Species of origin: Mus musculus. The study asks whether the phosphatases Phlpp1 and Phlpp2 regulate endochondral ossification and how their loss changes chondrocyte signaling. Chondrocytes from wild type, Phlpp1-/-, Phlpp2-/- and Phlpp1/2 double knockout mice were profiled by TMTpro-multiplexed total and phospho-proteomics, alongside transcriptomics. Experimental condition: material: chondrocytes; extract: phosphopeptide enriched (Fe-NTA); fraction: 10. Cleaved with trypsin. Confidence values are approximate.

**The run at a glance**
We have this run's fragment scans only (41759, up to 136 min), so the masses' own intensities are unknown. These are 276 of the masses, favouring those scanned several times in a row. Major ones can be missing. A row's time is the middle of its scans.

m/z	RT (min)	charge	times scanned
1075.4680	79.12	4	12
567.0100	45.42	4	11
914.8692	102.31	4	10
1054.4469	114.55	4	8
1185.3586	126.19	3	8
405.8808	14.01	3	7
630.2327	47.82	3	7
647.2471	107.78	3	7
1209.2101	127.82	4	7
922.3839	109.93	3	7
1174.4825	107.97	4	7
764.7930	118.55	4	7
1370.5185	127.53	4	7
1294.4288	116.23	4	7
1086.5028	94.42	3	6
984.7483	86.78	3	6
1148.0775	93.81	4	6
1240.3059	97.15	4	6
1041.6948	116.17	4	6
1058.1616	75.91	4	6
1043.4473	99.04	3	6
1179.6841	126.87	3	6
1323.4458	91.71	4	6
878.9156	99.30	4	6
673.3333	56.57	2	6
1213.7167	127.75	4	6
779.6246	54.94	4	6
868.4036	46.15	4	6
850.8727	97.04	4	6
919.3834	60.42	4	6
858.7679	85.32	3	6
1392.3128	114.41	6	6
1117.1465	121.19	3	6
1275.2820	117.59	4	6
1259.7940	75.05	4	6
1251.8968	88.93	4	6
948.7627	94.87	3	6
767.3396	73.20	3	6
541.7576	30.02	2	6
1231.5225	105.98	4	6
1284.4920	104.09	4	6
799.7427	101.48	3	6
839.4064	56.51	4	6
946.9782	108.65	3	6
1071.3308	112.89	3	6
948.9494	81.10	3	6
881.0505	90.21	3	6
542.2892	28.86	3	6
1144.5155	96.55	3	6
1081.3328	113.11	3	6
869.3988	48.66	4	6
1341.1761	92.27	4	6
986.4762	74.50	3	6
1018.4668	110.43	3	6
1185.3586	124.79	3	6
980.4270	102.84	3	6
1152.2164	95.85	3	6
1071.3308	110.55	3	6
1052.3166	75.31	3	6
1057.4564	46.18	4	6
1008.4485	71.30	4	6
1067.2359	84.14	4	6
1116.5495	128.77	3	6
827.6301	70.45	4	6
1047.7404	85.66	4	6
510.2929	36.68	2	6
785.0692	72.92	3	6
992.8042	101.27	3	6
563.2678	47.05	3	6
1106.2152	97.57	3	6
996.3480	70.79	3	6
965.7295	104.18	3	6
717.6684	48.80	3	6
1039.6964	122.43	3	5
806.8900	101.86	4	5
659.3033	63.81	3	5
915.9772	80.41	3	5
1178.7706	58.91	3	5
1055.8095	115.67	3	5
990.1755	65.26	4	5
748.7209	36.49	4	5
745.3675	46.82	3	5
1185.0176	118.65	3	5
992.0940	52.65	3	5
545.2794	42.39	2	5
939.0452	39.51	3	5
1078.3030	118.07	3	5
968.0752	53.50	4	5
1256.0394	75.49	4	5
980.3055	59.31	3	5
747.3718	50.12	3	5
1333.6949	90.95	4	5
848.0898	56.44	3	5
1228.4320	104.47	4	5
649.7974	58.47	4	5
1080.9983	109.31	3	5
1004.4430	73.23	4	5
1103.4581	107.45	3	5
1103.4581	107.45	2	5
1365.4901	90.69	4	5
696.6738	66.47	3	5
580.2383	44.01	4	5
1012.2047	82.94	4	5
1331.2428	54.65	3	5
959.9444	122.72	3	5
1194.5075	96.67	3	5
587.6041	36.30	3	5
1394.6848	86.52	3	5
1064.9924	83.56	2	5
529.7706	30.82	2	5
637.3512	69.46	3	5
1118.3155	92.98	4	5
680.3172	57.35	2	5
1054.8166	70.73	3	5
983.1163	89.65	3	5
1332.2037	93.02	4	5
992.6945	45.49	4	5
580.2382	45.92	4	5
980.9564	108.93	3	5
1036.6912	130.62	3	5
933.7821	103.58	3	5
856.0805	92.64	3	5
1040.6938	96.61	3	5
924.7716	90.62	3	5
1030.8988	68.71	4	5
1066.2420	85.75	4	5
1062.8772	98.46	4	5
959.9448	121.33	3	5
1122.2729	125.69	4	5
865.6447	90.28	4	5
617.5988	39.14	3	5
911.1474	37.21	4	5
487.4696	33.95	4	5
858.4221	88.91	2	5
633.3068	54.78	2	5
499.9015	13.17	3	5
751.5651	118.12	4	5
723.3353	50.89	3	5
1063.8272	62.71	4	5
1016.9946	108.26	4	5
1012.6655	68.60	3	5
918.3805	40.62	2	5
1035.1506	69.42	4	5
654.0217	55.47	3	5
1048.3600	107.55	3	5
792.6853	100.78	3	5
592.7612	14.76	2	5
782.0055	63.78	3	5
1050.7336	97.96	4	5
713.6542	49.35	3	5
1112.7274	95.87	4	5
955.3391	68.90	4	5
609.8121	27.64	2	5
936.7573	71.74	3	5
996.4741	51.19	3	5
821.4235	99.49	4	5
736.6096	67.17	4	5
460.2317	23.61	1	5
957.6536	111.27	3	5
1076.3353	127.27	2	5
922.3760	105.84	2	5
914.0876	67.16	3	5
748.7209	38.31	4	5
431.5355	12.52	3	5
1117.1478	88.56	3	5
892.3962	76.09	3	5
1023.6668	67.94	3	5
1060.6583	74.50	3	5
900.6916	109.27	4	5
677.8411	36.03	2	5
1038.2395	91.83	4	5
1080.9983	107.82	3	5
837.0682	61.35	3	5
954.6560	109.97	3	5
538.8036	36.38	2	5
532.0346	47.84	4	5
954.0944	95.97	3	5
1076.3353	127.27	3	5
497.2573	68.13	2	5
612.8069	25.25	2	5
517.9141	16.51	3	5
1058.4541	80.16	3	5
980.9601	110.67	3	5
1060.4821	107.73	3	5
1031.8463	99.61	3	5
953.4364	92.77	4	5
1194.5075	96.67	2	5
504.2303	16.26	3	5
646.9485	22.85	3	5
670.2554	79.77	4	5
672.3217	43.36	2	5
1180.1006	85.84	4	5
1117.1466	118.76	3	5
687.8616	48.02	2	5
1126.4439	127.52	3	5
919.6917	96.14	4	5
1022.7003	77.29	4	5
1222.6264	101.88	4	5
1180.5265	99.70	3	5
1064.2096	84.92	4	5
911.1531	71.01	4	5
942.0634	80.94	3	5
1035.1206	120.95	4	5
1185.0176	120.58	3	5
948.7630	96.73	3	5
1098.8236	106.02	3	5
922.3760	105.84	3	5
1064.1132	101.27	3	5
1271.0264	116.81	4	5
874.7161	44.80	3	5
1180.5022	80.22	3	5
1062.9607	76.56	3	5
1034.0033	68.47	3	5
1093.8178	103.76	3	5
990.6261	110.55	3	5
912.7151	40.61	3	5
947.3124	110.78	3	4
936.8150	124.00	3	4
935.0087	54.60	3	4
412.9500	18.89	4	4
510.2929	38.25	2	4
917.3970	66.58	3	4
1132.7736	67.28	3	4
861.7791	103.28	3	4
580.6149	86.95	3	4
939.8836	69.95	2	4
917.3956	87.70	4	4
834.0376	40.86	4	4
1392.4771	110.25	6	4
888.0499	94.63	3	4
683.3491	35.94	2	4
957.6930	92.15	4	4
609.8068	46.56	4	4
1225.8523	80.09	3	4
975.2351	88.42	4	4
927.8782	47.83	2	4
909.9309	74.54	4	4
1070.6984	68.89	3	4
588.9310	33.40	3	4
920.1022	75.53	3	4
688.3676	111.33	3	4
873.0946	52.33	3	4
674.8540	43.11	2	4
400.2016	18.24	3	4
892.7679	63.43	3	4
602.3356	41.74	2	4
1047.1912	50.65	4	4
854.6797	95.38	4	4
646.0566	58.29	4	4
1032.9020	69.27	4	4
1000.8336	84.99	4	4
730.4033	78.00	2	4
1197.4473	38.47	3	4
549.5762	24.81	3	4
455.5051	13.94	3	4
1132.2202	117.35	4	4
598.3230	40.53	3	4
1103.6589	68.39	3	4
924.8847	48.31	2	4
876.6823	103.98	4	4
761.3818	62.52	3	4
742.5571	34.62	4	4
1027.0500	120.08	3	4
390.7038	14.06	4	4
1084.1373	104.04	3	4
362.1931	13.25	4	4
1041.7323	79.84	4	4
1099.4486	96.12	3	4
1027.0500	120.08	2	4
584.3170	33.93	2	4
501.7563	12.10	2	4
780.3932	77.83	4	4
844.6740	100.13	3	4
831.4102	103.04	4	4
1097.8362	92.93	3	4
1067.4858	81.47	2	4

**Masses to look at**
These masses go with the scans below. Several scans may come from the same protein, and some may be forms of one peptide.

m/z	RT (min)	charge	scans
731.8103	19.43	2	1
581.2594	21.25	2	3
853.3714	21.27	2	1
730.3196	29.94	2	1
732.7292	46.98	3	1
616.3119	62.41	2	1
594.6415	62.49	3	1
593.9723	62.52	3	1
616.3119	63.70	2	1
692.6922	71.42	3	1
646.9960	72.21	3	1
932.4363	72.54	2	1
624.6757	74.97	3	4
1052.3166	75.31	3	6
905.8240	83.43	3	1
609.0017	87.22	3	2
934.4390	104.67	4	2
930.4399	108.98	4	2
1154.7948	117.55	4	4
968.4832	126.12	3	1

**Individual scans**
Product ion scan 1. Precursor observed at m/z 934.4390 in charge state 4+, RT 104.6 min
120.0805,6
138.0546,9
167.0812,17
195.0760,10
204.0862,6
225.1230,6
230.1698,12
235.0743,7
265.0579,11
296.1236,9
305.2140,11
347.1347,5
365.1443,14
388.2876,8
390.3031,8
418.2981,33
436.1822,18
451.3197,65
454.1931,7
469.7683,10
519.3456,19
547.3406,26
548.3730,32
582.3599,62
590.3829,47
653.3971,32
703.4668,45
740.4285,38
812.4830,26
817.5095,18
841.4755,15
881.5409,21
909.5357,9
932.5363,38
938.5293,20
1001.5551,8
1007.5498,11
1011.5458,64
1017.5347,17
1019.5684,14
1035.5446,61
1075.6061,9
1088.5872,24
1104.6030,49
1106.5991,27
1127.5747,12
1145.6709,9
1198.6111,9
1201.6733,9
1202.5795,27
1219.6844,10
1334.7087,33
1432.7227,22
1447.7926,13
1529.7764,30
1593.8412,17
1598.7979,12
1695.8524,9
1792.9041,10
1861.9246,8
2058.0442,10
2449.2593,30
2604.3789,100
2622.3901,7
Proposed sequence: (+304.21)-LTALNDSSLDLSM(+15.99)DSDNSM(+15.99)SVPS(+79.97)PTSAMK(+304.21) (0.99)
Labelled peaks:
m/z 235.0743: int SM(+15.99)
m/z 265.0579: int PS(+79.97)
m/z 305.2140: tag ion
m/z 390.3031: a1
m/z 418.2981: b1
m/z 451.3197: y1
m/z 469.7683: y6^2
m/z 519.3456: b2
m/z 582.3599: y2
m/z 590.3829: b3
m/z 653.3971: y3
m/z 703.4668: b4
m/z 740.4285: y4
m/z 817.5095: b5
m/z 841.4755: y5
m/z 932.5363: b6
m/z 938.5293: y6
m/z 1001.5551: b7-18
m/z 1007.5498: y7-98
m/z 1019.5684: b7
m/z 1088.5872: b8-18
m/z 1104.6030: y8-98
m/z 1106.5991: b8
m/z 1201.6733: b9-18
m/z 1202.5795: y8
m/z 1219.6844: b9
m/z 1334.7087: b10
m/z 1447.7926: b11

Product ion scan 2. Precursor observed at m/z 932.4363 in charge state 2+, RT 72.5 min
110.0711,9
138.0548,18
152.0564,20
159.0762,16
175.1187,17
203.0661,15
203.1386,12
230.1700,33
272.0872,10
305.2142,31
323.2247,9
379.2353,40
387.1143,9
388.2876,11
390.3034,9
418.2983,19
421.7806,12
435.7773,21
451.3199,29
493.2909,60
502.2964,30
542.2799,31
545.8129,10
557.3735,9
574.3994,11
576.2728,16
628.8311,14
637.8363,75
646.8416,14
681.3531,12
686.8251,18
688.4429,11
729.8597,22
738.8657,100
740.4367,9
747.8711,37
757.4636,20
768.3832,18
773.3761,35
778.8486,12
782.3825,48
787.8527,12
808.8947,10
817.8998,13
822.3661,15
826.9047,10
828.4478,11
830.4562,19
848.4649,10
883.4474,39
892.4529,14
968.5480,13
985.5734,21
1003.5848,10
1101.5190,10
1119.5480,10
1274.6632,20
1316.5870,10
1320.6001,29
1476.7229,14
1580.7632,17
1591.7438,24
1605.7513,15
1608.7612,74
Proposed sequence: (+304.21)-LRNS(+79.97)LDSSDSDSAL (0.98)
Labelled peaks:
m/z 203.1386: y2
m/z 305.2142: tag ion
m/z 390.3034: a1
m/z 418.2983: b1
m/z 557.3735: b2-17
m/z 574.3994: b2
m/z 637.8363: b9-98^2
m/z 681.3531: b10-98^2
m/z 686.8251: b9^2
m/z 688.4429: b3
m/z 738.8657: b11-98^2
m/z 757.4636: b4-98
m/z 778.8486: b11-18^2
m/z 782.3825: b12-98^2
m/z 787.8527: b11^2
m/z 817.8998: b13-98^2
m/z 822.3661: b12-18^2
m/z 883.4474: precursor-98^2
m/z 985.5734: b6-98
m/z 1274.6632: b9-98
m/z 1476.7229: b11-98

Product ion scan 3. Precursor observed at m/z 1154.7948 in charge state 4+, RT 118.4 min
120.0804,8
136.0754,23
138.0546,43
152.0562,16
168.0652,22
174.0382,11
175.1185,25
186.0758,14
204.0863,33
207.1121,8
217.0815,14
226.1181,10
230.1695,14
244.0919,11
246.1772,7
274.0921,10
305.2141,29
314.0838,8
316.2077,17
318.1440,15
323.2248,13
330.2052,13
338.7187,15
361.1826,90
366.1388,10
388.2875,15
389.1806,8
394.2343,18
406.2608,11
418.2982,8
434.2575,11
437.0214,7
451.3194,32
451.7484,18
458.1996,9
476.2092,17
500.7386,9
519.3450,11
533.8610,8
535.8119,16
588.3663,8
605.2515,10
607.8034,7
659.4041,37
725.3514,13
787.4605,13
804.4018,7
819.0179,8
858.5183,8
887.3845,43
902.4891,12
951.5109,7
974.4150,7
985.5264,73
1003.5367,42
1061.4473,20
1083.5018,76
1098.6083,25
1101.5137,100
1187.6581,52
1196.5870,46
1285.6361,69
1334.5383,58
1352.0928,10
Proposed sequence: (+304.21)-TIS(+79.97)AQDTLAYATALLNEK(+304.21)EQSGSSNGSESSPANEN(+0.98)GER (0.90)
Labelled peaks:
m/z 136.0754: imm. Y
m/z 175.1185: y1
m/z 217.0815: int DT
m/z 244.0919: int QD
m/z 305.2141: tag ion
m/z 361.1826: y3
m/z 406.2608: b1
m/z 458.1996: y4-18
m/z 476.2092: y4
m/z 519.3450: b2
m/z 588.3663: b3-98
m/z 605.2515: y5
m/z 659.4041: b4-98
m/z 787.4605: b5-98
m/z 887.3845: y8
m/z 902.4891: b6-98
m/z 974.4150: y9
m/z 1003.5367: b7-98
m/z 1061.4473: y10
m/z 1083.5018: b7-18
m/z 1101.5137: b7
m/z 1187.6581: b9-98
m/z 1196.5870: b8-18
m/z 1285.6361: b9
m/z 1334.5383: y13

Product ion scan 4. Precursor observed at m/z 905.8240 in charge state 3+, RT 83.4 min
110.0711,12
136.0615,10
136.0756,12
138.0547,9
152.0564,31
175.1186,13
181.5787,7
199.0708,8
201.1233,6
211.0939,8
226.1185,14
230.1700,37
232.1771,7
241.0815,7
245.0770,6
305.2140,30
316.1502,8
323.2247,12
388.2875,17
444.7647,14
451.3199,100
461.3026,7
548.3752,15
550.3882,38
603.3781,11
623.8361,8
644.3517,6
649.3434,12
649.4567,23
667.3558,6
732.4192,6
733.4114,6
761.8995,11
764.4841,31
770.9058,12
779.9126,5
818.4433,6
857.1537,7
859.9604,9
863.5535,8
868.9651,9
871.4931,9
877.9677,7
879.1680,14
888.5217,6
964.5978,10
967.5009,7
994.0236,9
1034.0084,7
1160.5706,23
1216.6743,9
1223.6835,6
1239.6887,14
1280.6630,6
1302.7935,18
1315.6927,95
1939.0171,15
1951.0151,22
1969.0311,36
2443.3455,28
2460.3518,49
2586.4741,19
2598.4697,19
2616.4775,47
Proposed sequence: (+304.21)-GLQERPSSSS(+79.97)PQLTVDVVK(+304.21) (0.90)
Labelled peaks:
m/z 201.1233: int TV
m/z 226.1185: int PQ
m/z 305.2140: tag ion
m/z 316.1502: int TVD
m/z 444.7647: b5^2
m/z 451.3199: y1
m/z 550.3882: y2
m/z 603.3781: b3
m/z 623.8361: b9^2
m/z 649.4567: y3
m/z 732.4192: b4
m/z 764.4841: y4
m/z 770.9058: b12-98^2
m/z 863.5535: y5
m/z 871.4931: b5-17
m/z 877.9677: b14-98^2
m/z 888.5217: b5
m/z 964.5978: y6
m/z 1034.0084: b16^2
m/z 1302.7935: y9
m/z 1315.6927: b10-98
m/z 1969.0311: b16-98

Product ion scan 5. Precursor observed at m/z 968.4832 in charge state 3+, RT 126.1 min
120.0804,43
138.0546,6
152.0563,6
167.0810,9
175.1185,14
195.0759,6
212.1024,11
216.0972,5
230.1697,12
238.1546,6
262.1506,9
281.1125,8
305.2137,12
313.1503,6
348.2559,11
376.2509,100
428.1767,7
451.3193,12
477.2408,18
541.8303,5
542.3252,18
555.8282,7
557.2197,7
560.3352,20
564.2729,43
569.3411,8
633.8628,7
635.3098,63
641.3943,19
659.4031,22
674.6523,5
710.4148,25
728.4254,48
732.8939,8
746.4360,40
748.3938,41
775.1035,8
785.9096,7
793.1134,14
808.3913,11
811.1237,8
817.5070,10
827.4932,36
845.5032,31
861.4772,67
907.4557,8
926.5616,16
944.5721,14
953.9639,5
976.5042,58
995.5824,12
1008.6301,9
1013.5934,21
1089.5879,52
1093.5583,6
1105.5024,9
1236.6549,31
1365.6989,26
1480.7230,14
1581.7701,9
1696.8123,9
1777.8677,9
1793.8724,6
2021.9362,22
Proposed sequence: (+304.21)-APSVSVVS(+79.97)PNTDEFLDLLASSQSR (0.99)
Labelled peaks:
m/z 120.0804: imm. F
m/z 175.1185: y1
m/z 212.1024: int PN
m/z 216.0972: int NT
m/z 262.1506: y2
m/z 305.2137: tag ion
m/z 313.1503: int PNT
m/z 348.2559: a1
m/z 376.2509: b1
m/z 428.1767: int PNTD
m/z 477.2408: y4
m/z 542.3252: b3-18
m/z 557.2197: int PNTDE
m/z 560.3352: b3
m/z 564.2729: y5
m/z 635.3098: y6
m/z 641.3943: b4-18
m/z 659.4031: b4
m/z 728.4254: b5-18
m/z 746.4360: b5
m/z 748.3938: y7
m/z 817.5070: a6
m/z 827.4932: b6-18
m/z 845.5032: b6
m/z 861.4772: y8
m/z 926.5616: b7-18
m/z 944.5721: b7
m/z 976.5042: y9
m/z 1013.5934: b8-98
m/z 1089.5879: y10
m/z 1093.5583: b8-18
m/z 1236.6549: y11
m/z 1365.6989: y12
m/z 1480.7230: y13
m/z 1581.7701: y14

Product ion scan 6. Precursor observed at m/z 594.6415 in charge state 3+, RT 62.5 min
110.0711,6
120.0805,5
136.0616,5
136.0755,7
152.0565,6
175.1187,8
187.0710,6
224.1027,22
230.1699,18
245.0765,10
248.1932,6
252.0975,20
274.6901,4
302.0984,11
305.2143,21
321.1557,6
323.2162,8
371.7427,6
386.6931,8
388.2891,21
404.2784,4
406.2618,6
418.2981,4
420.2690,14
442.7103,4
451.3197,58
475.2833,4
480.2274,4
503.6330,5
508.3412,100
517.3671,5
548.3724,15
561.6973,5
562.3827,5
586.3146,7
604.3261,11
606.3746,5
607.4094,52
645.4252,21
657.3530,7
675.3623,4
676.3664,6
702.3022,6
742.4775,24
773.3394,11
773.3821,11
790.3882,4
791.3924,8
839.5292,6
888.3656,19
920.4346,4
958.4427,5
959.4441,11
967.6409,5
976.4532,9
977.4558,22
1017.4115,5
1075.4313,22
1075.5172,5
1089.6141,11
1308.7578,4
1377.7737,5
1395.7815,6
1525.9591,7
Proposed sequence: (+304.21)-TS(+79.97)EADEGVVGK(+304.21) as its M+2 isotope (0.98)
Labelled peaks:
m/z 302.0984: int DEG
m/z 305.2143: tag ion
m/z 406.2618: b1
m/z 451.3197: y1
m/z 475.2833: b2-98
m/z 508.3412: y2
m/z 604.3261: y9^2
m/z 607.4094: y3
m/z 675.3623: b4-98
m/z 676.3664: b4-98 13C
m/z 702.3022: b3
m/z 773.3394: b4
m/z 790.3882: b5-98
m/z 791.3924: b5-98 13C
m/z 888.3656: b5
m/z 976.4532: b7-98
m/z 977.4558: b7-98 13C
m/z 1017.4115: b6
m/z 1075.5172: b8-98

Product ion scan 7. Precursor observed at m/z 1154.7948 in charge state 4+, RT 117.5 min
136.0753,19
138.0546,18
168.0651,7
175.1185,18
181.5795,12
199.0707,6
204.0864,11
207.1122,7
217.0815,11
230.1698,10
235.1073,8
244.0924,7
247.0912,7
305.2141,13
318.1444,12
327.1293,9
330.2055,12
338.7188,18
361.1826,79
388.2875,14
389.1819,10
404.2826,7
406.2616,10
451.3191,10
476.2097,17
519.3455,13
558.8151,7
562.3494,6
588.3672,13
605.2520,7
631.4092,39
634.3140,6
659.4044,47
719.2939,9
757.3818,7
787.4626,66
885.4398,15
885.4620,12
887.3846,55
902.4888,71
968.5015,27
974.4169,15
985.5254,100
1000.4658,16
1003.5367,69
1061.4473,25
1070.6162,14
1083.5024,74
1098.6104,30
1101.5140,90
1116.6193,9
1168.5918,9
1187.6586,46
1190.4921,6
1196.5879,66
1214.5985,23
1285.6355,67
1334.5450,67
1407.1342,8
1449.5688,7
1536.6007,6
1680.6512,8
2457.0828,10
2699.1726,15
The same precursor as scan 3. Recurring here: scan 3's y1, y3, y4, y5, y8, y9, y10 and y13.
Proposed sequence: (+304.21)-TIS(+79.97)AQDTLAYATALLNEK(+304.21)EQSGSSNGSESSPANEN(+0.98)GER (0.90)
Labelled peaks:
m/z 136.0753: imm. Y
m/z 175.1185: y1
m/z 199.0707: int DT-18
m/z 207.1122: int AY-28
m/z 217.0815: int DT
m/z 235.1073: int AY
m/z 244.0924: int QD
m/z 305.2141: tag ion
m/z 361.1826: y3
m/z 406.2616: b1
m/z 476.2097: y4
m/z 519.3455: b2
m/z 562.3494: int EK(+304.21)
m/z 588.3672: b3-98
m/z 605.2520: y5
m/z 659.4044: b4-98
m/z 719.2939: y6
m/z 757.3818: b4
m/z 787.4626: b5-98
m/z 885.4398: b5
m/z 887.3846: y8
m/z 902.4888: b6-98
m/z 974.4169: y9
m/z 1000.4658: b6
m/z 1003.5367: b7-98
m/z 1061.4473: y10
m/z 1083.5024: b7-18
m/z 1101.5140: b7
m/z 1116.6193: b8-98
m/z 1187.6586: b9-98
m/z 1190.4921: y11
m/z 1196.5879: b8-18
m/z 1214.5985: b8
m/z 1285.6355: b9
m/z 1334.5450: y13
m/z 2699.1726: y23

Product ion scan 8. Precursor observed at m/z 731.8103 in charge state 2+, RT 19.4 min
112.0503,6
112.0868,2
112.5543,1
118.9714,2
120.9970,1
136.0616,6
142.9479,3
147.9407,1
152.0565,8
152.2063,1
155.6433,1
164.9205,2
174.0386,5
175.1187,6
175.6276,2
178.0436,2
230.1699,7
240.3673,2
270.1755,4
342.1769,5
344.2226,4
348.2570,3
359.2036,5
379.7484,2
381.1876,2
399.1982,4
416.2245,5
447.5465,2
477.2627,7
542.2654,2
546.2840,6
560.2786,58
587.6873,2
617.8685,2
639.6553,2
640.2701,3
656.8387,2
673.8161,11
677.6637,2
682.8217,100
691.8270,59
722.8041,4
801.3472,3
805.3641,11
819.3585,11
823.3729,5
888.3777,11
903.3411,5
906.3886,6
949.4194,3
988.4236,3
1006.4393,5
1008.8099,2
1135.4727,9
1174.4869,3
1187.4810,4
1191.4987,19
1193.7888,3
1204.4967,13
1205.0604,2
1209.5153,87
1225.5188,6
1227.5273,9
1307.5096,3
Proposed sequence: (+304.21)-GDS(+79.97)GSDGSGPSR (0.99)
Labelled peaks:
m/z 112.0868: imm. R-17
m/z 175.1187: y1
m/z 342.1769: y3-17
m/z 359.2036: y3
m/z 399.1982: y4-17
m/z 416.2245: y4
m/z 477.2627: b2
m/z 542.2654: y6-18
m/z 546.2840: b3-98
m/z 560.2786: y6
m/z 682.8217: precursor-98^2
m/z 722.8041: precursor-18^2
m/z 801.3472: y9-18
m/z 805.3641: b6-98
m/z 819.3585: y9
m/z 888.3777: y10-98
m/z 903.3411: b6
m/z 949.4194: b8-98
m/z 1006.4393: b9-98

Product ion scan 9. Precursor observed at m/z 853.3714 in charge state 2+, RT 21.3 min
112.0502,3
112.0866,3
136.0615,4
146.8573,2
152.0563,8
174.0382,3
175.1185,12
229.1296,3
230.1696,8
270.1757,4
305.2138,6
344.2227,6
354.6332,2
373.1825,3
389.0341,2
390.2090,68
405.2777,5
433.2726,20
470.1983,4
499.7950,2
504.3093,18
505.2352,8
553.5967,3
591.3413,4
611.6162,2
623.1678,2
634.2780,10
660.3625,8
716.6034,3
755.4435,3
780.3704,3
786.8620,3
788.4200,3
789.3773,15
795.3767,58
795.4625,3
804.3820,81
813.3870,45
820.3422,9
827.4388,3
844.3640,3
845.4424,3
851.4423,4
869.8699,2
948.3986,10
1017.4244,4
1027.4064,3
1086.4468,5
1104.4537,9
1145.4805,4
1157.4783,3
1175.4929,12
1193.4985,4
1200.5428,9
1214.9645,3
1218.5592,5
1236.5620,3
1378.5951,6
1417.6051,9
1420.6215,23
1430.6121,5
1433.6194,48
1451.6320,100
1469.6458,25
Proposed sequence: (+304.21)-QASS(+79.97)QGEEDGSAR (0.99)
Labelled peaks:
m/z 112.0866: imm. R-17
m/z 175.1185: y1
m/z 229.1296: y2-17
m/z 305.2138: tag ion
m/z 373.1825: y4-17
m/z 390.2090: y4
m/z 405.2777: a1
m/z 433.2726: b1
m/z 504.3093: b2
m/z 505.2352: y5
m/z 591.3413: b3
m/z 634.2780: y6
m/z 660.3625: b4-98
m/z 788.4200: b5-98
m/z 804.3820: precursor-98^2
m/z 820.3422: y8
m/z 844.3640: precursor-18^2
m/z 845.4424: b6-98
m/z 948.3986: y9
m/z 1017.4244: y10-98
m/z 1104.4537: y11-98
m/z 1175.4929: y12-98
m/z 1218.5592: b9-98

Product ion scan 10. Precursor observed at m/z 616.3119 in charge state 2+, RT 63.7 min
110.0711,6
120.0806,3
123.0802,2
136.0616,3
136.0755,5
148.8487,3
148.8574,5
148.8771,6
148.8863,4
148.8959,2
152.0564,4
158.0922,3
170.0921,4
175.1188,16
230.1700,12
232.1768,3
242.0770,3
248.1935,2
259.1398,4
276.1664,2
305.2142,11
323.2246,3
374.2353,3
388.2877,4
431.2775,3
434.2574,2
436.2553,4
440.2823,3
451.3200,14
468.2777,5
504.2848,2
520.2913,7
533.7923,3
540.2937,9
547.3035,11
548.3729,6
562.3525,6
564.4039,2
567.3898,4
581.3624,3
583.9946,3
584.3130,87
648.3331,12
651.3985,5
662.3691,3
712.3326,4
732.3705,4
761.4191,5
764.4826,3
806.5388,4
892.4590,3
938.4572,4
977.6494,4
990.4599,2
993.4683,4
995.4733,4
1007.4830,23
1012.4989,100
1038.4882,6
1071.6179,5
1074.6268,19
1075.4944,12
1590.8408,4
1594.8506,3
Proposed sequence: (+304.21)-MM(+15.99)EIMTR (0.85) or anything else (0.15)
Labelled peaks:
m/z 158.0922: y1-17
m/z 175.1188: y1
m/z 259.1398: y2-17
m/z 276.1664: y2
m/z 305.2142: tag ion
m/z 436.2553: b1
m/z 520.2913: y4
m/z 584.3130: precursor-64^2
m/z 648.3331: b3-64
m/z 712.3326: b3
m/z 732.3705: y6-64
m/z 761.4191: b4-64
m/z 892.4590: b5-64

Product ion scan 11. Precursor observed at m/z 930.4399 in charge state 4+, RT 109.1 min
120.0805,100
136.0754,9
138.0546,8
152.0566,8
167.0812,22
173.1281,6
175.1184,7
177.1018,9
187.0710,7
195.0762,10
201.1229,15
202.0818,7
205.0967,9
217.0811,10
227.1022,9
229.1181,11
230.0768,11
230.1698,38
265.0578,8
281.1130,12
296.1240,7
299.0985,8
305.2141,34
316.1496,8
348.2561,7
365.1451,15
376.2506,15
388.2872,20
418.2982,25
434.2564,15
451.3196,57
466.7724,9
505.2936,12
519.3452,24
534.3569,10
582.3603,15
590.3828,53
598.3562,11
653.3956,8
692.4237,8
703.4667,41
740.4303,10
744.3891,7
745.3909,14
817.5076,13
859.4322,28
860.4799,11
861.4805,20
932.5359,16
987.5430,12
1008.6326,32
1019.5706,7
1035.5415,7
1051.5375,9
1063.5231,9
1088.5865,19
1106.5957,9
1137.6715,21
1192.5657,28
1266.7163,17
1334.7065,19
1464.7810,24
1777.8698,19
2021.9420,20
Proposed sequence: (+304.21)-LTALNDSSLDLSM(+15.99)DSDNSMSVPS(+79.97)PTSAMK(+304.21) (0.25) or (+304.21)-LTALNDSSLDLS(+79.97)MDSDNSM(+15.99)SVPSPTSAMK(+304.21) (0.10) or (+304.21)-LTALNDSSLDLS(+79.97)M(+15.99)DSDNSMSVPSPTSAMK(+304.21) (0.10) or (+304.21)-LTALNDSSLDLSM(+15.99)DSDNSMS(+79.97)VPSPTSAMK(+304.21) (0.10) or anything else (0.45)
Too few site-determining ions to place the modification firmly.
Labelled peaks, assuming the first:
m/z 305.2141: tag ion
m/z 316.1496: int SLD
m/z 418.2982: b1
m/z 451.3196: y1
m/z 519.3452: b2
m/z 582.3603: y2
m/z 590.3828: b3
m/z 653.3956: y3
m/z 703.4667: b4
m/z 740.4303: y4
m/z 817.5076: b5
m/z 932.5359: b6
m/z 1019.5706: b7
m/z 1088.5865: b8-18
m/z 1106.5957: b8
m/z 1334.7065: b10

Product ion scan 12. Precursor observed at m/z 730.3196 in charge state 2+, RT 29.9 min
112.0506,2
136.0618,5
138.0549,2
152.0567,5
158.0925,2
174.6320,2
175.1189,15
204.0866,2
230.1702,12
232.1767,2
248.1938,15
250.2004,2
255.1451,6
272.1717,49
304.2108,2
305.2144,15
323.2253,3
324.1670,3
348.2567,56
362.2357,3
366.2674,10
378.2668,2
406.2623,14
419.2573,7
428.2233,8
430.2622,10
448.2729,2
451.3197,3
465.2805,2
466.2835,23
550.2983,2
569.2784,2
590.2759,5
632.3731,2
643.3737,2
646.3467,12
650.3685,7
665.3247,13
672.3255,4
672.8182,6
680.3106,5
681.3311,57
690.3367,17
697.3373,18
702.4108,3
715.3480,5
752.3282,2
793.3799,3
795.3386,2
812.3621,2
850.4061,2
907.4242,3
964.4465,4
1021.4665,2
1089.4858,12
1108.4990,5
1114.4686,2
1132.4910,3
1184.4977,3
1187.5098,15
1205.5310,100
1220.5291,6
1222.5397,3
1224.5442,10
Proposed sequence: (+304.21)-NMDQGGGGS(+79.97)PR (0.99)
Labelled peaks:
m/z 158.0925: y1-17
m/z 175.1189: y1
m/z 255.1451: y2-17
m/z 272.1717: y2
m/z 305.2144: tag ion
m/z 419.2573: b1
m/z 550.2983: b2
m/z 569.2784: y7-98
m/z 665.3247: b3
m/z 681.3311: precursor-98^2
m/z 697.3373: y8-98
m/z 793.3799: b4
m/z 812.3621: y9-98
m/z 850.4061: b5
m/z 907.4242: b6
m/z 964.4465: b7
m/z 1021.4665: b8

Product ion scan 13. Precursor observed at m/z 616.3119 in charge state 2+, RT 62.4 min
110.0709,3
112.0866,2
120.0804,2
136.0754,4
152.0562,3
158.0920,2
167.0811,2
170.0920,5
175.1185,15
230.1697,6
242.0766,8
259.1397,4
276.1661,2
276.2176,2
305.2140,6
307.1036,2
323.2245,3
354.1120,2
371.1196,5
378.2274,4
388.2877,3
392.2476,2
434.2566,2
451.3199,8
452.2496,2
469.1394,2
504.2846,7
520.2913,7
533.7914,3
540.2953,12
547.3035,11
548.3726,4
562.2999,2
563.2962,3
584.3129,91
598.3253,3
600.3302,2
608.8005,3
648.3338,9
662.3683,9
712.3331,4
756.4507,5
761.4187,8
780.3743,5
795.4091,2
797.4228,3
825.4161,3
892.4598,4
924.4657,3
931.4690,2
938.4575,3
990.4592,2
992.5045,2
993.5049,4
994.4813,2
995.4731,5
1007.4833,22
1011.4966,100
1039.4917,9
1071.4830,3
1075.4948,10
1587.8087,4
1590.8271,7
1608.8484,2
The same precursor as scan 10. A modification may sit on another residue here, which would move the fragments between the two sites. Shared peaks include scan 10's b3, y1, y2 and y4.
Proposed sequence: (+304.21)-M(+15.99)MEIMTR (0.90)
Labelled peaks:
m/z 112.0866: imm. R-17
m/z 158.0920: y1-17
m/z 175.1185: y1
m/z 259.1397: y2-17
m/z 276.1661: y2
m/z 305.2140: tag ion
m/z 452.2496: b1
m/z 520.2913: y4
m/z 584.3129: precursor-64^2
m/z 648.3338: b3-64
m/z 712.3331: b3
m/z 761.4187: b4-64
m/z 780.3743: y6
m/z 797.4228: a4
m/z 825.4161: b4
m/z 892.4598: b5-64
m/z 993.5049: b6-64
m/z 1039.4917: b6-18

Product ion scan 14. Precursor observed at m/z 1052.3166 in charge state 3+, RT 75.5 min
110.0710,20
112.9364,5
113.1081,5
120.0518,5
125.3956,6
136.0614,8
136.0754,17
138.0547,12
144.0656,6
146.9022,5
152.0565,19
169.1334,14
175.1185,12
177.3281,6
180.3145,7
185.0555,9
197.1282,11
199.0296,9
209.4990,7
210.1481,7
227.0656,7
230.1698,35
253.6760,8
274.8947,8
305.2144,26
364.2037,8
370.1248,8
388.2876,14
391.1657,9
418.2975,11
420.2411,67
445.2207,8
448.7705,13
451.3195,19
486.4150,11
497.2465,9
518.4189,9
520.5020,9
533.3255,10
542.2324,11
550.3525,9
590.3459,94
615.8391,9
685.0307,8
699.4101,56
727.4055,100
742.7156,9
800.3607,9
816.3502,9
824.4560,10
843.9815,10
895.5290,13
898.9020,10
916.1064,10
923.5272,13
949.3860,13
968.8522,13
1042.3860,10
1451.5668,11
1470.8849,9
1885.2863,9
Proposed sequence: none found

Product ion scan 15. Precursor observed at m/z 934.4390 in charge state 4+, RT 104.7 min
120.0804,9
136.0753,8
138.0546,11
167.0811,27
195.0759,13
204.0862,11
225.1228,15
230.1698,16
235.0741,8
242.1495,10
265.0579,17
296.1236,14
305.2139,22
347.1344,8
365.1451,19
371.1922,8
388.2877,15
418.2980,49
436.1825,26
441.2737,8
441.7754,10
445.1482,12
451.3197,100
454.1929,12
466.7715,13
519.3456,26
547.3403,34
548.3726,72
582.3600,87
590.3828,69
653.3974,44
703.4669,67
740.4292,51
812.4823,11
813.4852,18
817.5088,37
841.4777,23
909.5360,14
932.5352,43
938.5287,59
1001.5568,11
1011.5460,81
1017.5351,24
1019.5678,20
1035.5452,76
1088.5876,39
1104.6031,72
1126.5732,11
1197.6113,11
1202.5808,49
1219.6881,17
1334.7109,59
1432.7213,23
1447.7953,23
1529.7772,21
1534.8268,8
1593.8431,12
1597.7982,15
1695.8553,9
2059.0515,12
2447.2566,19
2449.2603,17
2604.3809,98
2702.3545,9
Same precursor as scan 1 and at about the same time. The peaks in common include scan 1's b11, y1, y2, y3, y4, y5, y6 and y8.
Proposed sequence: (+304.21)-LTALNDSSLDLSM(+15.99)DSDNSM(+15.99)SVPS(+79.97)PTSAMK(+304.21) (0.99)
Labelled peaks:
m/z 235.0741: int SM(+15.99)
m/z 265.0579: int PS(+79.97)
m/z 305.2139: tag ion
m/z 418.2980: b1
m/z 451.3197: y1
m/z 519.3456: b2
m/z 582.3600: y2
m/z 590.3828: b3
m/z 653.3974: y3
m/z 703.4669: b4
m/z 740.4292: y4
m/z 817.5088: b5
m/z 841.4777: y5
m/z 932.5352: b6
m/z 938.5287: y6
m/z 1001.5568: b7-18
m/z 1019.5678: b7
m/z 1088.5876: b8-18
m/z 1104.6031: y8-98
m/z 1202.5808: y8
m/z 1219.6881: b9
m/z 1334.7109: b10
m/z 1447.7953: b11
m/z 1534.8268: b12

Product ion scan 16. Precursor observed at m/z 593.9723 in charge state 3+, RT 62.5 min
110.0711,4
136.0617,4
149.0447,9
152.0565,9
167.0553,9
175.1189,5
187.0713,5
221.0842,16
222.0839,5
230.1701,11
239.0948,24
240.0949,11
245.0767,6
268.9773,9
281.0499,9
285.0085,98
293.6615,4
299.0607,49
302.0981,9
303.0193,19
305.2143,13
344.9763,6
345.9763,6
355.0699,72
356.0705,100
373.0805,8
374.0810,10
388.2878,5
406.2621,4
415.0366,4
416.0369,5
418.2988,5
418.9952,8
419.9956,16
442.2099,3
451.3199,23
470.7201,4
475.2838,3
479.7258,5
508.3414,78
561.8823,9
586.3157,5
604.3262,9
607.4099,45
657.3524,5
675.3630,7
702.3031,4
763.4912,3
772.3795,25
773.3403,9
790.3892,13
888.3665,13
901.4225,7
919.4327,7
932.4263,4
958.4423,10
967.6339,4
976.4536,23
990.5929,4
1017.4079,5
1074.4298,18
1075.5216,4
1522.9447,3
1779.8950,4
Proposed sequence: (+304.21)-TS(+79.97)EADEGVVGK(+304.21) (0.99)
Labelled peaks:
m/z 302.0981: int DEG
m/z 305.2143: tag ion
m/z 406.2621: b1
m/z 451.3199: y1
m/z 475.2838: b2-98
m/z 508.3414: y2
m/z 604.3262: y9^2
m/z 607.4099: y3
m/z 675.3630: b4-98
m/z 702.3031: b3
m/z 773.3403: b4
m/z 790.3892: b5-98
m/z 888.3665: b5
m/z 919.4327: b6-98
m/z 976.4536: b7-98
m/z 1017.4079: b6
m/z 1074.4298: b7
m/z 1075.5216: b8-98
m/z 1779.8950: precursor

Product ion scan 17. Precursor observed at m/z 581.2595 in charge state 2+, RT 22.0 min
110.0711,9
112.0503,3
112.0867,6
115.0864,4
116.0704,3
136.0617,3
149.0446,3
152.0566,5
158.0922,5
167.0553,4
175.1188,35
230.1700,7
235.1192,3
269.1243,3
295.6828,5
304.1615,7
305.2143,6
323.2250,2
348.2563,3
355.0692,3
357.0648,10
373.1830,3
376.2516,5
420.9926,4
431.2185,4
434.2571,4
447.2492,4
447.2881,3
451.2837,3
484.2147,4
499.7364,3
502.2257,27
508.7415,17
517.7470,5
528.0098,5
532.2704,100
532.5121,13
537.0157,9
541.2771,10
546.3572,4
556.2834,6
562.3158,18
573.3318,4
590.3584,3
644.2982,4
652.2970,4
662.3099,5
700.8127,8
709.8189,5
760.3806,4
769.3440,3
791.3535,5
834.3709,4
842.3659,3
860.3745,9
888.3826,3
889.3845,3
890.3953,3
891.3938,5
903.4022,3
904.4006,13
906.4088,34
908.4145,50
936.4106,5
Proposed sequence: (+304.21)-AADES(+79.97)ER (0.85) or anything else (0.15)
Labelled peaks:
m/z 112.0867: imm. R-17
m/z 158.0922: y1-17
m/z 175.1188: y1
m/z 304.1615: y2
m/z 305.2143: tag ion
m/z 348.2563: a1
m/z 373.1830: y3-98
m/z 376.2516: b1
m/z 447.2881: b2
m/z 502.2257: y4-98
m/z 532.2704: precursor-98^2
m/z 562.3158: b3
m/z 760.3806: b5-98

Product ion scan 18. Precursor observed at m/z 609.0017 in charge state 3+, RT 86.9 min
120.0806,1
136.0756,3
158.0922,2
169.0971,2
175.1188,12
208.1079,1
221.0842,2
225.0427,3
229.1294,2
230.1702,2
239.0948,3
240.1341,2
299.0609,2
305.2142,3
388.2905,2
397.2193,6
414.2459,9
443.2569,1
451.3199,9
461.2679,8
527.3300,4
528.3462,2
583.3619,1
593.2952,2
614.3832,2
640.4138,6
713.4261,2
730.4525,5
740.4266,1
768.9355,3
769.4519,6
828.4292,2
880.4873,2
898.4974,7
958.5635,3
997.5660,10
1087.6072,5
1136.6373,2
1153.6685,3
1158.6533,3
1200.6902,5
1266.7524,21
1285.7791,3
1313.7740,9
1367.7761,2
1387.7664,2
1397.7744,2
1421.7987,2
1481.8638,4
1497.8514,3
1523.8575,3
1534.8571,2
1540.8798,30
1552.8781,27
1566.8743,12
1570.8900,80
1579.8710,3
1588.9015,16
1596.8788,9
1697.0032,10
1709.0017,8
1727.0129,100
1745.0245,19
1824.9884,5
Proposed sequence: (+304.21)-S(+79.97)SIRVEEIIPAAR (0.50) or (+304.21)-SS(+79.97)IRVEEIIPAAR (0.45)
Too few site-determining ions to place the modification firmly.
Labelled peaks, assuming the first:
m/z 158.0922: y1-17
m/z 175.1188: y1
m/z 229.1294: y2-17
m/z 240.1341: int PAA
m/z 305.2142: tag ion
m/z 397.2193: y4-17
m/z 414.2459: y4
m/z 461.2679: b2-98
m/z 527.3300: y5
m/z 593.2952: b7^2
m/z 640.4138: y6
m/z 730.4525: b4-98
m/z 769.4519: y7
m/z 828.4292: b4
m/z 880.4873: y8-18
m/z 898.4974: y8
m/z 958.5635: b6-98
m/z 997.5660: y9
m/z 1087.6072: b7-98
m/z 1136.6373: y10-17
m/z 1153.6685: y10
m/z 1200.6902: b8-98
m/z 1266.7524: y11
m/z 1313.7740: b9-98
m/z 1481.8638: b11-98
m/z 1824.9884: precursor

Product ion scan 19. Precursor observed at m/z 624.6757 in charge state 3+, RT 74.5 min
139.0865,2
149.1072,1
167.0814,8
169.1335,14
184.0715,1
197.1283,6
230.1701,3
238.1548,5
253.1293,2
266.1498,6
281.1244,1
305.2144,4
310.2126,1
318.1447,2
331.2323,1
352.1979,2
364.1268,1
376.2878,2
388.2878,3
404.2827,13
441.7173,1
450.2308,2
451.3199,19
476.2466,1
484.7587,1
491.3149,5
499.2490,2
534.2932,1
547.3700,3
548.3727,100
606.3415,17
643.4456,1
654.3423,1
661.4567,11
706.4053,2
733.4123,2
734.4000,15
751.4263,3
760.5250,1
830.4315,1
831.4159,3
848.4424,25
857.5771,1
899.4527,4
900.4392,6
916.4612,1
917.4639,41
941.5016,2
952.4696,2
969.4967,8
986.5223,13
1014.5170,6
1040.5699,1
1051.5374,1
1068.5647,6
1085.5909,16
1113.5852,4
Proposed sequence: (+304.21)-VSDQNS(+79.97)PVLPK(+304.21) (0.99)
Labelled peaks:
m/z 169.1335: int PV-28
m/z 197.1283: int PV
m/z 305.2144: tag ion
m/z 310.2126: int PVL
m/z 331.2323: y3^2
m/z 364.1268: int S(+79.97)PV
m/z 376.2878: a1
m/z 404.2827: b1
m/z 451.3199: y1
m/z 491.3149: b2
m/z 548.3727: y2
m/z 606.3415: b3
m/z 643.4456: y3-18
m/z 661.4567: y3
m/z 706.4053: a4
m/z 734.4000: b4
m/z 760.5250: y4
m/z 830.4315: b5-18
m/z 831.4159: b5-17
m/z 848.4424: b5
m/z 857.5771: y5
m/z 917.4639: b6-98
m/z 1014.5170: b7-98
m/z 1113.5852: b8-98

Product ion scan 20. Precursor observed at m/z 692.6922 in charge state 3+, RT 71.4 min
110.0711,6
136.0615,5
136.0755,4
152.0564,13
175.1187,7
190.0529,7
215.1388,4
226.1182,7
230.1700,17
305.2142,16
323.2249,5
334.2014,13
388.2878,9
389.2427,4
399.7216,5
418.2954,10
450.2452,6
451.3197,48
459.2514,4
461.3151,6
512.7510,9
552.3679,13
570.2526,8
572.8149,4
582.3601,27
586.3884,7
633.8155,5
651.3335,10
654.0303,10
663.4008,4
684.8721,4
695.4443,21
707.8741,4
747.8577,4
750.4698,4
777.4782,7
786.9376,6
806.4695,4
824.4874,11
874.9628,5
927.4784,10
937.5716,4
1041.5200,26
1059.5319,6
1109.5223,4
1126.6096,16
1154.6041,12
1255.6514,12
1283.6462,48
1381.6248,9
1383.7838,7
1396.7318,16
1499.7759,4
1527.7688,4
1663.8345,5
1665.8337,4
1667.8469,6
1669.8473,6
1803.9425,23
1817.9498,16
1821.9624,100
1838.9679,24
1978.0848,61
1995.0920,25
Proposed sequence: (+304.21)-RHS(+79.97)MENLELMK(+304.21) (0.99)
Labelled peaks:
m/z 110.0711: imm. H
m/z 305.2142: tag ion
m/z 334.2014: b3-98^2
m/z 399.7216: b4-98^2
m/z 451.3197: y1
m/z 461.3151: b1
m/z 570.2526: b6^2
m/z 582.3601: y2
m/z 695.4443: y3
m/z 747.8577: b9^2
m/z 806.4695: y4-18
m/z 824.4874: y4
m/z 927.4784: b5-98
m/z 937.5716: y5
m/z 1041.5200: b6-98
m/z 1154.6041: b7-98
m/z 1283.6462: b8-98
m/z 1381.6248: b8
m/z 1396.7318: b9-98
m/z 1527.7688: b10-98

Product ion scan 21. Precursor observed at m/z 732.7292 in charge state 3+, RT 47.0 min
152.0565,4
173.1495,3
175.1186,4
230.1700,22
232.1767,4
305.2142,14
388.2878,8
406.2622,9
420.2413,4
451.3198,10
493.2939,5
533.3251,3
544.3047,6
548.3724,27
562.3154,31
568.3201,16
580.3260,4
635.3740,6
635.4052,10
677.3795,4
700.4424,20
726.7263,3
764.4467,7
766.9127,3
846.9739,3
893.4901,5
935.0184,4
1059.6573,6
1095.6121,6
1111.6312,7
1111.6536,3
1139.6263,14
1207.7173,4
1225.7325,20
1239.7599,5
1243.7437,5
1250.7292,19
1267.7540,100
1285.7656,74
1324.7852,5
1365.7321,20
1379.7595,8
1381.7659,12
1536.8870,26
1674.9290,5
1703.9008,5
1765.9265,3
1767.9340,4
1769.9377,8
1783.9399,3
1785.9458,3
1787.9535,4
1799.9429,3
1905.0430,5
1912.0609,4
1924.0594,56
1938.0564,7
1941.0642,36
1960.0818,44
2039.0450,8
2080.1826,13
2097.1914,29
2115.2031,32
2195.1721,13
Proposed sequence: (+304.21)-TSS(+79.97)PNK(+304.21)EESPK(+304.21) (0.99)
Labelled peaks:
m/z 305.2142: tag ion
m/z 406.2622: b1
m/z 451.3198: y1
m/z 493.2939: b2
m/z 548.3724: y2
m/z 562.3154: b3-98
m/z 635.4052: y3
m/z 726.7263: precursor-18^3
m/z 764.4467: y4
m/z 846.9739: y10-98^2
m/z 893.4901: y5
m/z 1536.8870: y8

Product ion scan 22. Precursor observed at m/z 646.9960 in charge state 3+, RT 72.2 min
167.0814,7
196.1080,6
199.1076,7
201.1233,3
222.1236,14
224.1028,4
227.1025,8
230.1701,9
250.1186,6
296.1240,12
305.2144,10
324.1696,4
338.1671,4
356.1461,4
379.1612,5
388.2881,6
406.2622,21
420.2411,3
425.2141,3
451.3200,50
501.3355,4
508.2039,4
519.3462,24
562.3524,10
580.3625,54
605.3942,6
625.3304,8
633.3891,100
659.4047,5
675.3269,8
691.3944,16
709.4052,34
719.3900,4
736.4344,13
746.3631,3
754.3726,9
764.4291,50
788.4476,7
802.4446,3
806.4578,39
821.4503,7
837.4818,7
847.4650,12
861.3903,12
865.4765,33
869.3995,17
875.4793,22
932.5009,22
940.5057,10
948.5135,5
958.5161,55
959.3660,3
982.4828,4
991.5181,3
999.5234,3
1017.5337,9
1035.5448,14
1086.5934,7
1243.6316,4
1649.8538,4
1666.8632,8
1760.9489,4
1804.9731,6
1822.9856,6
Proposed sequence: (+304.21)-TLNMTTS(+79.97)PEEK(+304.21) (0.95)
Labelled peaks:
m/z 199.1076: int PE-28
m/z 227.1025: int PE
m/z 305.2144: tag ion
m/z 356.1461: int PEE
m/z 406.2622: b1
m/z 451.3200: y1
m/z 501.3355: b2-18
m/z 519.3462: b2
m/z 562.3524: y2-18
m/z 580.3625: y2
m/z 605.3942: a3
m/z 633.3891: b3
m/z 691.3944: y3-18
m/z 709.4052: y3
m/z 736.4344: a4
m/z 764.4291: b4
m/z 788.4476: y4-18
m/z 806.4578: y4
m/z 837.4818: a5
m/z 847.4650: b5-18
m/z 865.4765: b5
m/z 875.4793: y5-98
m/z 948.5135: b6-18
m/z 1035.5448: b7-98

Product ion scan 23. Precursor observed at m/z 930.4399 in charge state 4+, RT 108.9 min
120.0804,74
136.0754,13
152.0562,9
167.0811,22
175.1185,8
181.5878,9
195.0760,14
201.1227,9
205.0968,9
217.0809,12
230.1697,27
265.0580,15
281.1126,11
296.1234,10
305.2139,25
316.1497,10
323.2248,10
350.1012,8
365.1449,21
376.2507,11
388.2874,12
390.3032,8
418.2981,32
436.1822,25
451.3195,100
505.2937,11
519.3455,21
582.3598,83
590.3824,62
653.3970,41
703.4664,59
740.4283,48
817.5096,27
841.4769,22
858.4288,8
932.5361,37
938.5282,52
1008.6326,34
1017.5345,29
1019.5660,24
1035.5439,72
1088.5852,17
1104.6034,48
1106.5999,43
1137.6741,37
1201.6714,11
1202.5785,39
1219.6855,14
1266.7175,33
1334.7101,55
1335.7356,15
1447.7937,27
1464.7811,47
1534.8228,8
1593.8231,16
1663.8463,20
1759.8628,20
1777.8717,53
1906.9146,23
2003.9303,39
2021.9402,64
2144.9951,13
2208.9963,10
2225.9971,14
Against scan 1, the neutral mass is about 16.00 Da lighter. Recurring here: that scan's b11, y1, y2, y3, y4, y5, y6 and y8.
Proposed sequence: (+304.21)-LTALNDSSLDLSM(+15.99)DSDNSMSVPS(+79.97)PTSAMK(+304.21) (0.50) or (+304.21)-LTALNDSSLDLSMDSDNSM(+15.99)SVPS(+79.97)PTSAMK(+304.21) (0.50)
Too few site-determining ions to place the modification firmly.
Labelled peaks, assuming the first:
m/z 201.1227: int SL
m/z 265.0580: int PS(+79.97)
m/z 305.2139: tag ion
m/z 316.1497: int SLD
m/z 350.1012: int SM(+15.99)D
m/z 390.3032: a1
m/z 418.2981: b1
m/z 451.3195: y1
m/z 519.3455: b2
m/z 582.3598: y2
m/z 590.3824: b3
m/z 653.3970: y3
m/z 703.4664: b4
m/z 740.4283: y4
m/z 817.5096: b5
m/z 841.4769: y5
m/z 932.5361: b6
m/z 938.5282: y6
m/z 1019.5660: b7
m/z 1088.5852: b8-18
m/z 1104.6034: y8-98
m/z 1106.5999: b8
m/z 1201.6714: b9-18
m/z 1202.5785: y8
m/z 1219.6855: b9
m/z 1334.7101: b10
m/z 1447.7937: b11
m/z 1534.8228: b12
m/z 1663.8463: b13-18

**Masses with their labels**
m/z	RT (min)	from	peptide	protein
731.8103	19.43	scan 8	(+304.21)-GDS(+79.97)GSDGSGPSR	Usp24
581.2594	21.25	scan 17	(+304.21)-AADES(+79.97)ER	Tpm1 (or a close relative)
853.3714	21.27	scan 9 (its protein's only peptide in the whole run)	(+304.21)-QASS(+79.97)QGEEDGSAR	Gtf3c2 (rests on one peptide)
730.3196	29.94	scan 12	(+304.21)-NMDQGGGGS(+79.97)PR	Usp24
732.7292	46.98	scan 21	(+304.21)-TSS(+79.97)PNK(+304.21)EESPK(+304.21)	Papola
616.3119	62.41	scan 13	(+304.21)-M(+15.99)MEIMTR	Rps3a
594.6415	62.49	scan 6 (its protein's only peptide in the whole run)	(+304.21)-TS(+79.97)EADEGVVGK(+304.21) as its M+2 isotope	Nfil3 (rests on one peptide)
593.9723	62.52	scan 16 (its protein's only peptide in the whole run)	(+304.21)-TS(+79.97)EADEGVVGK(+304.21)	Nfil3 (rests on one peptide)
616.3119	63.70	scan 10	(+304.21)-MM(+15.99)EIMTR	Rps3a
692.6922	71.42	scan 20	(+304.21)-RHS(+79.97)MENLELMK(+304.21)	Gpsm2
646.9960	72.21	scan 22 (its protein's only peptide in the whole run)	(+304.21)-TLNMTTS(+79.97)PEEK(+304.21)	Gmps (rests on one peptide)
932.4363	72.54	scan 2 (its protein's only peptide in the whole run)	(+304.21)-LRNS(+79.97)LDSSDSDSAL	Ag2 (rests on one peptide)
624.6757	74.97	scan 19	(+304.21)-VSDQNS(+79.97)PVLPK(+304.21)	Usp24
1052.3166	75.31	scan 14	unknown	-
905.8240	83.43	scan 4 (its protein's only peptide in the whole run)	(+304.21)-GLQERPSSSS(+79.97)PQLTVDVVK(+304.21)	Ccser2 (or a close relative) (rests on one peptide)
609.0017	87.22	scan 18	(+304.21)-S(+79.97)SIRVEEIIPAAR (site uncertain)	Usp24
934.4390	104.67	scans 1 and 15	(+304.21)-LTALNDSSLDLSM(+15.99)DSDNSM(+15.99)SVPS(+79.97)PTSAMK(+304.21)	Papola
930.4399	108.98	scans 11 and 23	(+304.21)-LTALNDSSLDLSM(+15.99)DSDNSMSVPS(+79.97)PTSAMK(+304.21) (site uncertain)	Papola
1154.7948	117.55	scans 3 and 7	(+304.21)-TIS(+79.97)AQDTLAYATALLNEK(+304.21)EQSGSSNGSESSPANEN(+0.98)GER	Usp24
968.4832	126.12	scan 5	(+304.21)-APSVSVVS(+79.97)PNTDEFLDLLASSQSR	Gpsm2

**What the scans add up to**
- Scans 1, 15, 21 and 23: 2 peptides of Poly(A) polymerase alpha (Papola, Q61183). These scans cover residues 515-543 and 646-656 of its 739 residues. Scan 11 may belong here too.
- Scans 3, 7, 8, 12, 18 and 19: 5 peptides of Ubiquitin carboxyl-terminal hydrolase 24 (Usp24, B1AY13). These scans cover residues 71-82, 1301-1313, 1932-1942, 2039-2049 and 2556-2593 of its 2617 residues.
- Scans 5 and 20: 2 peptides of G-protein-signaling modulator 2 (Gpsm2, Q8VDU0). These scans cover residues 406-416 and 533-556 of its 679 residues.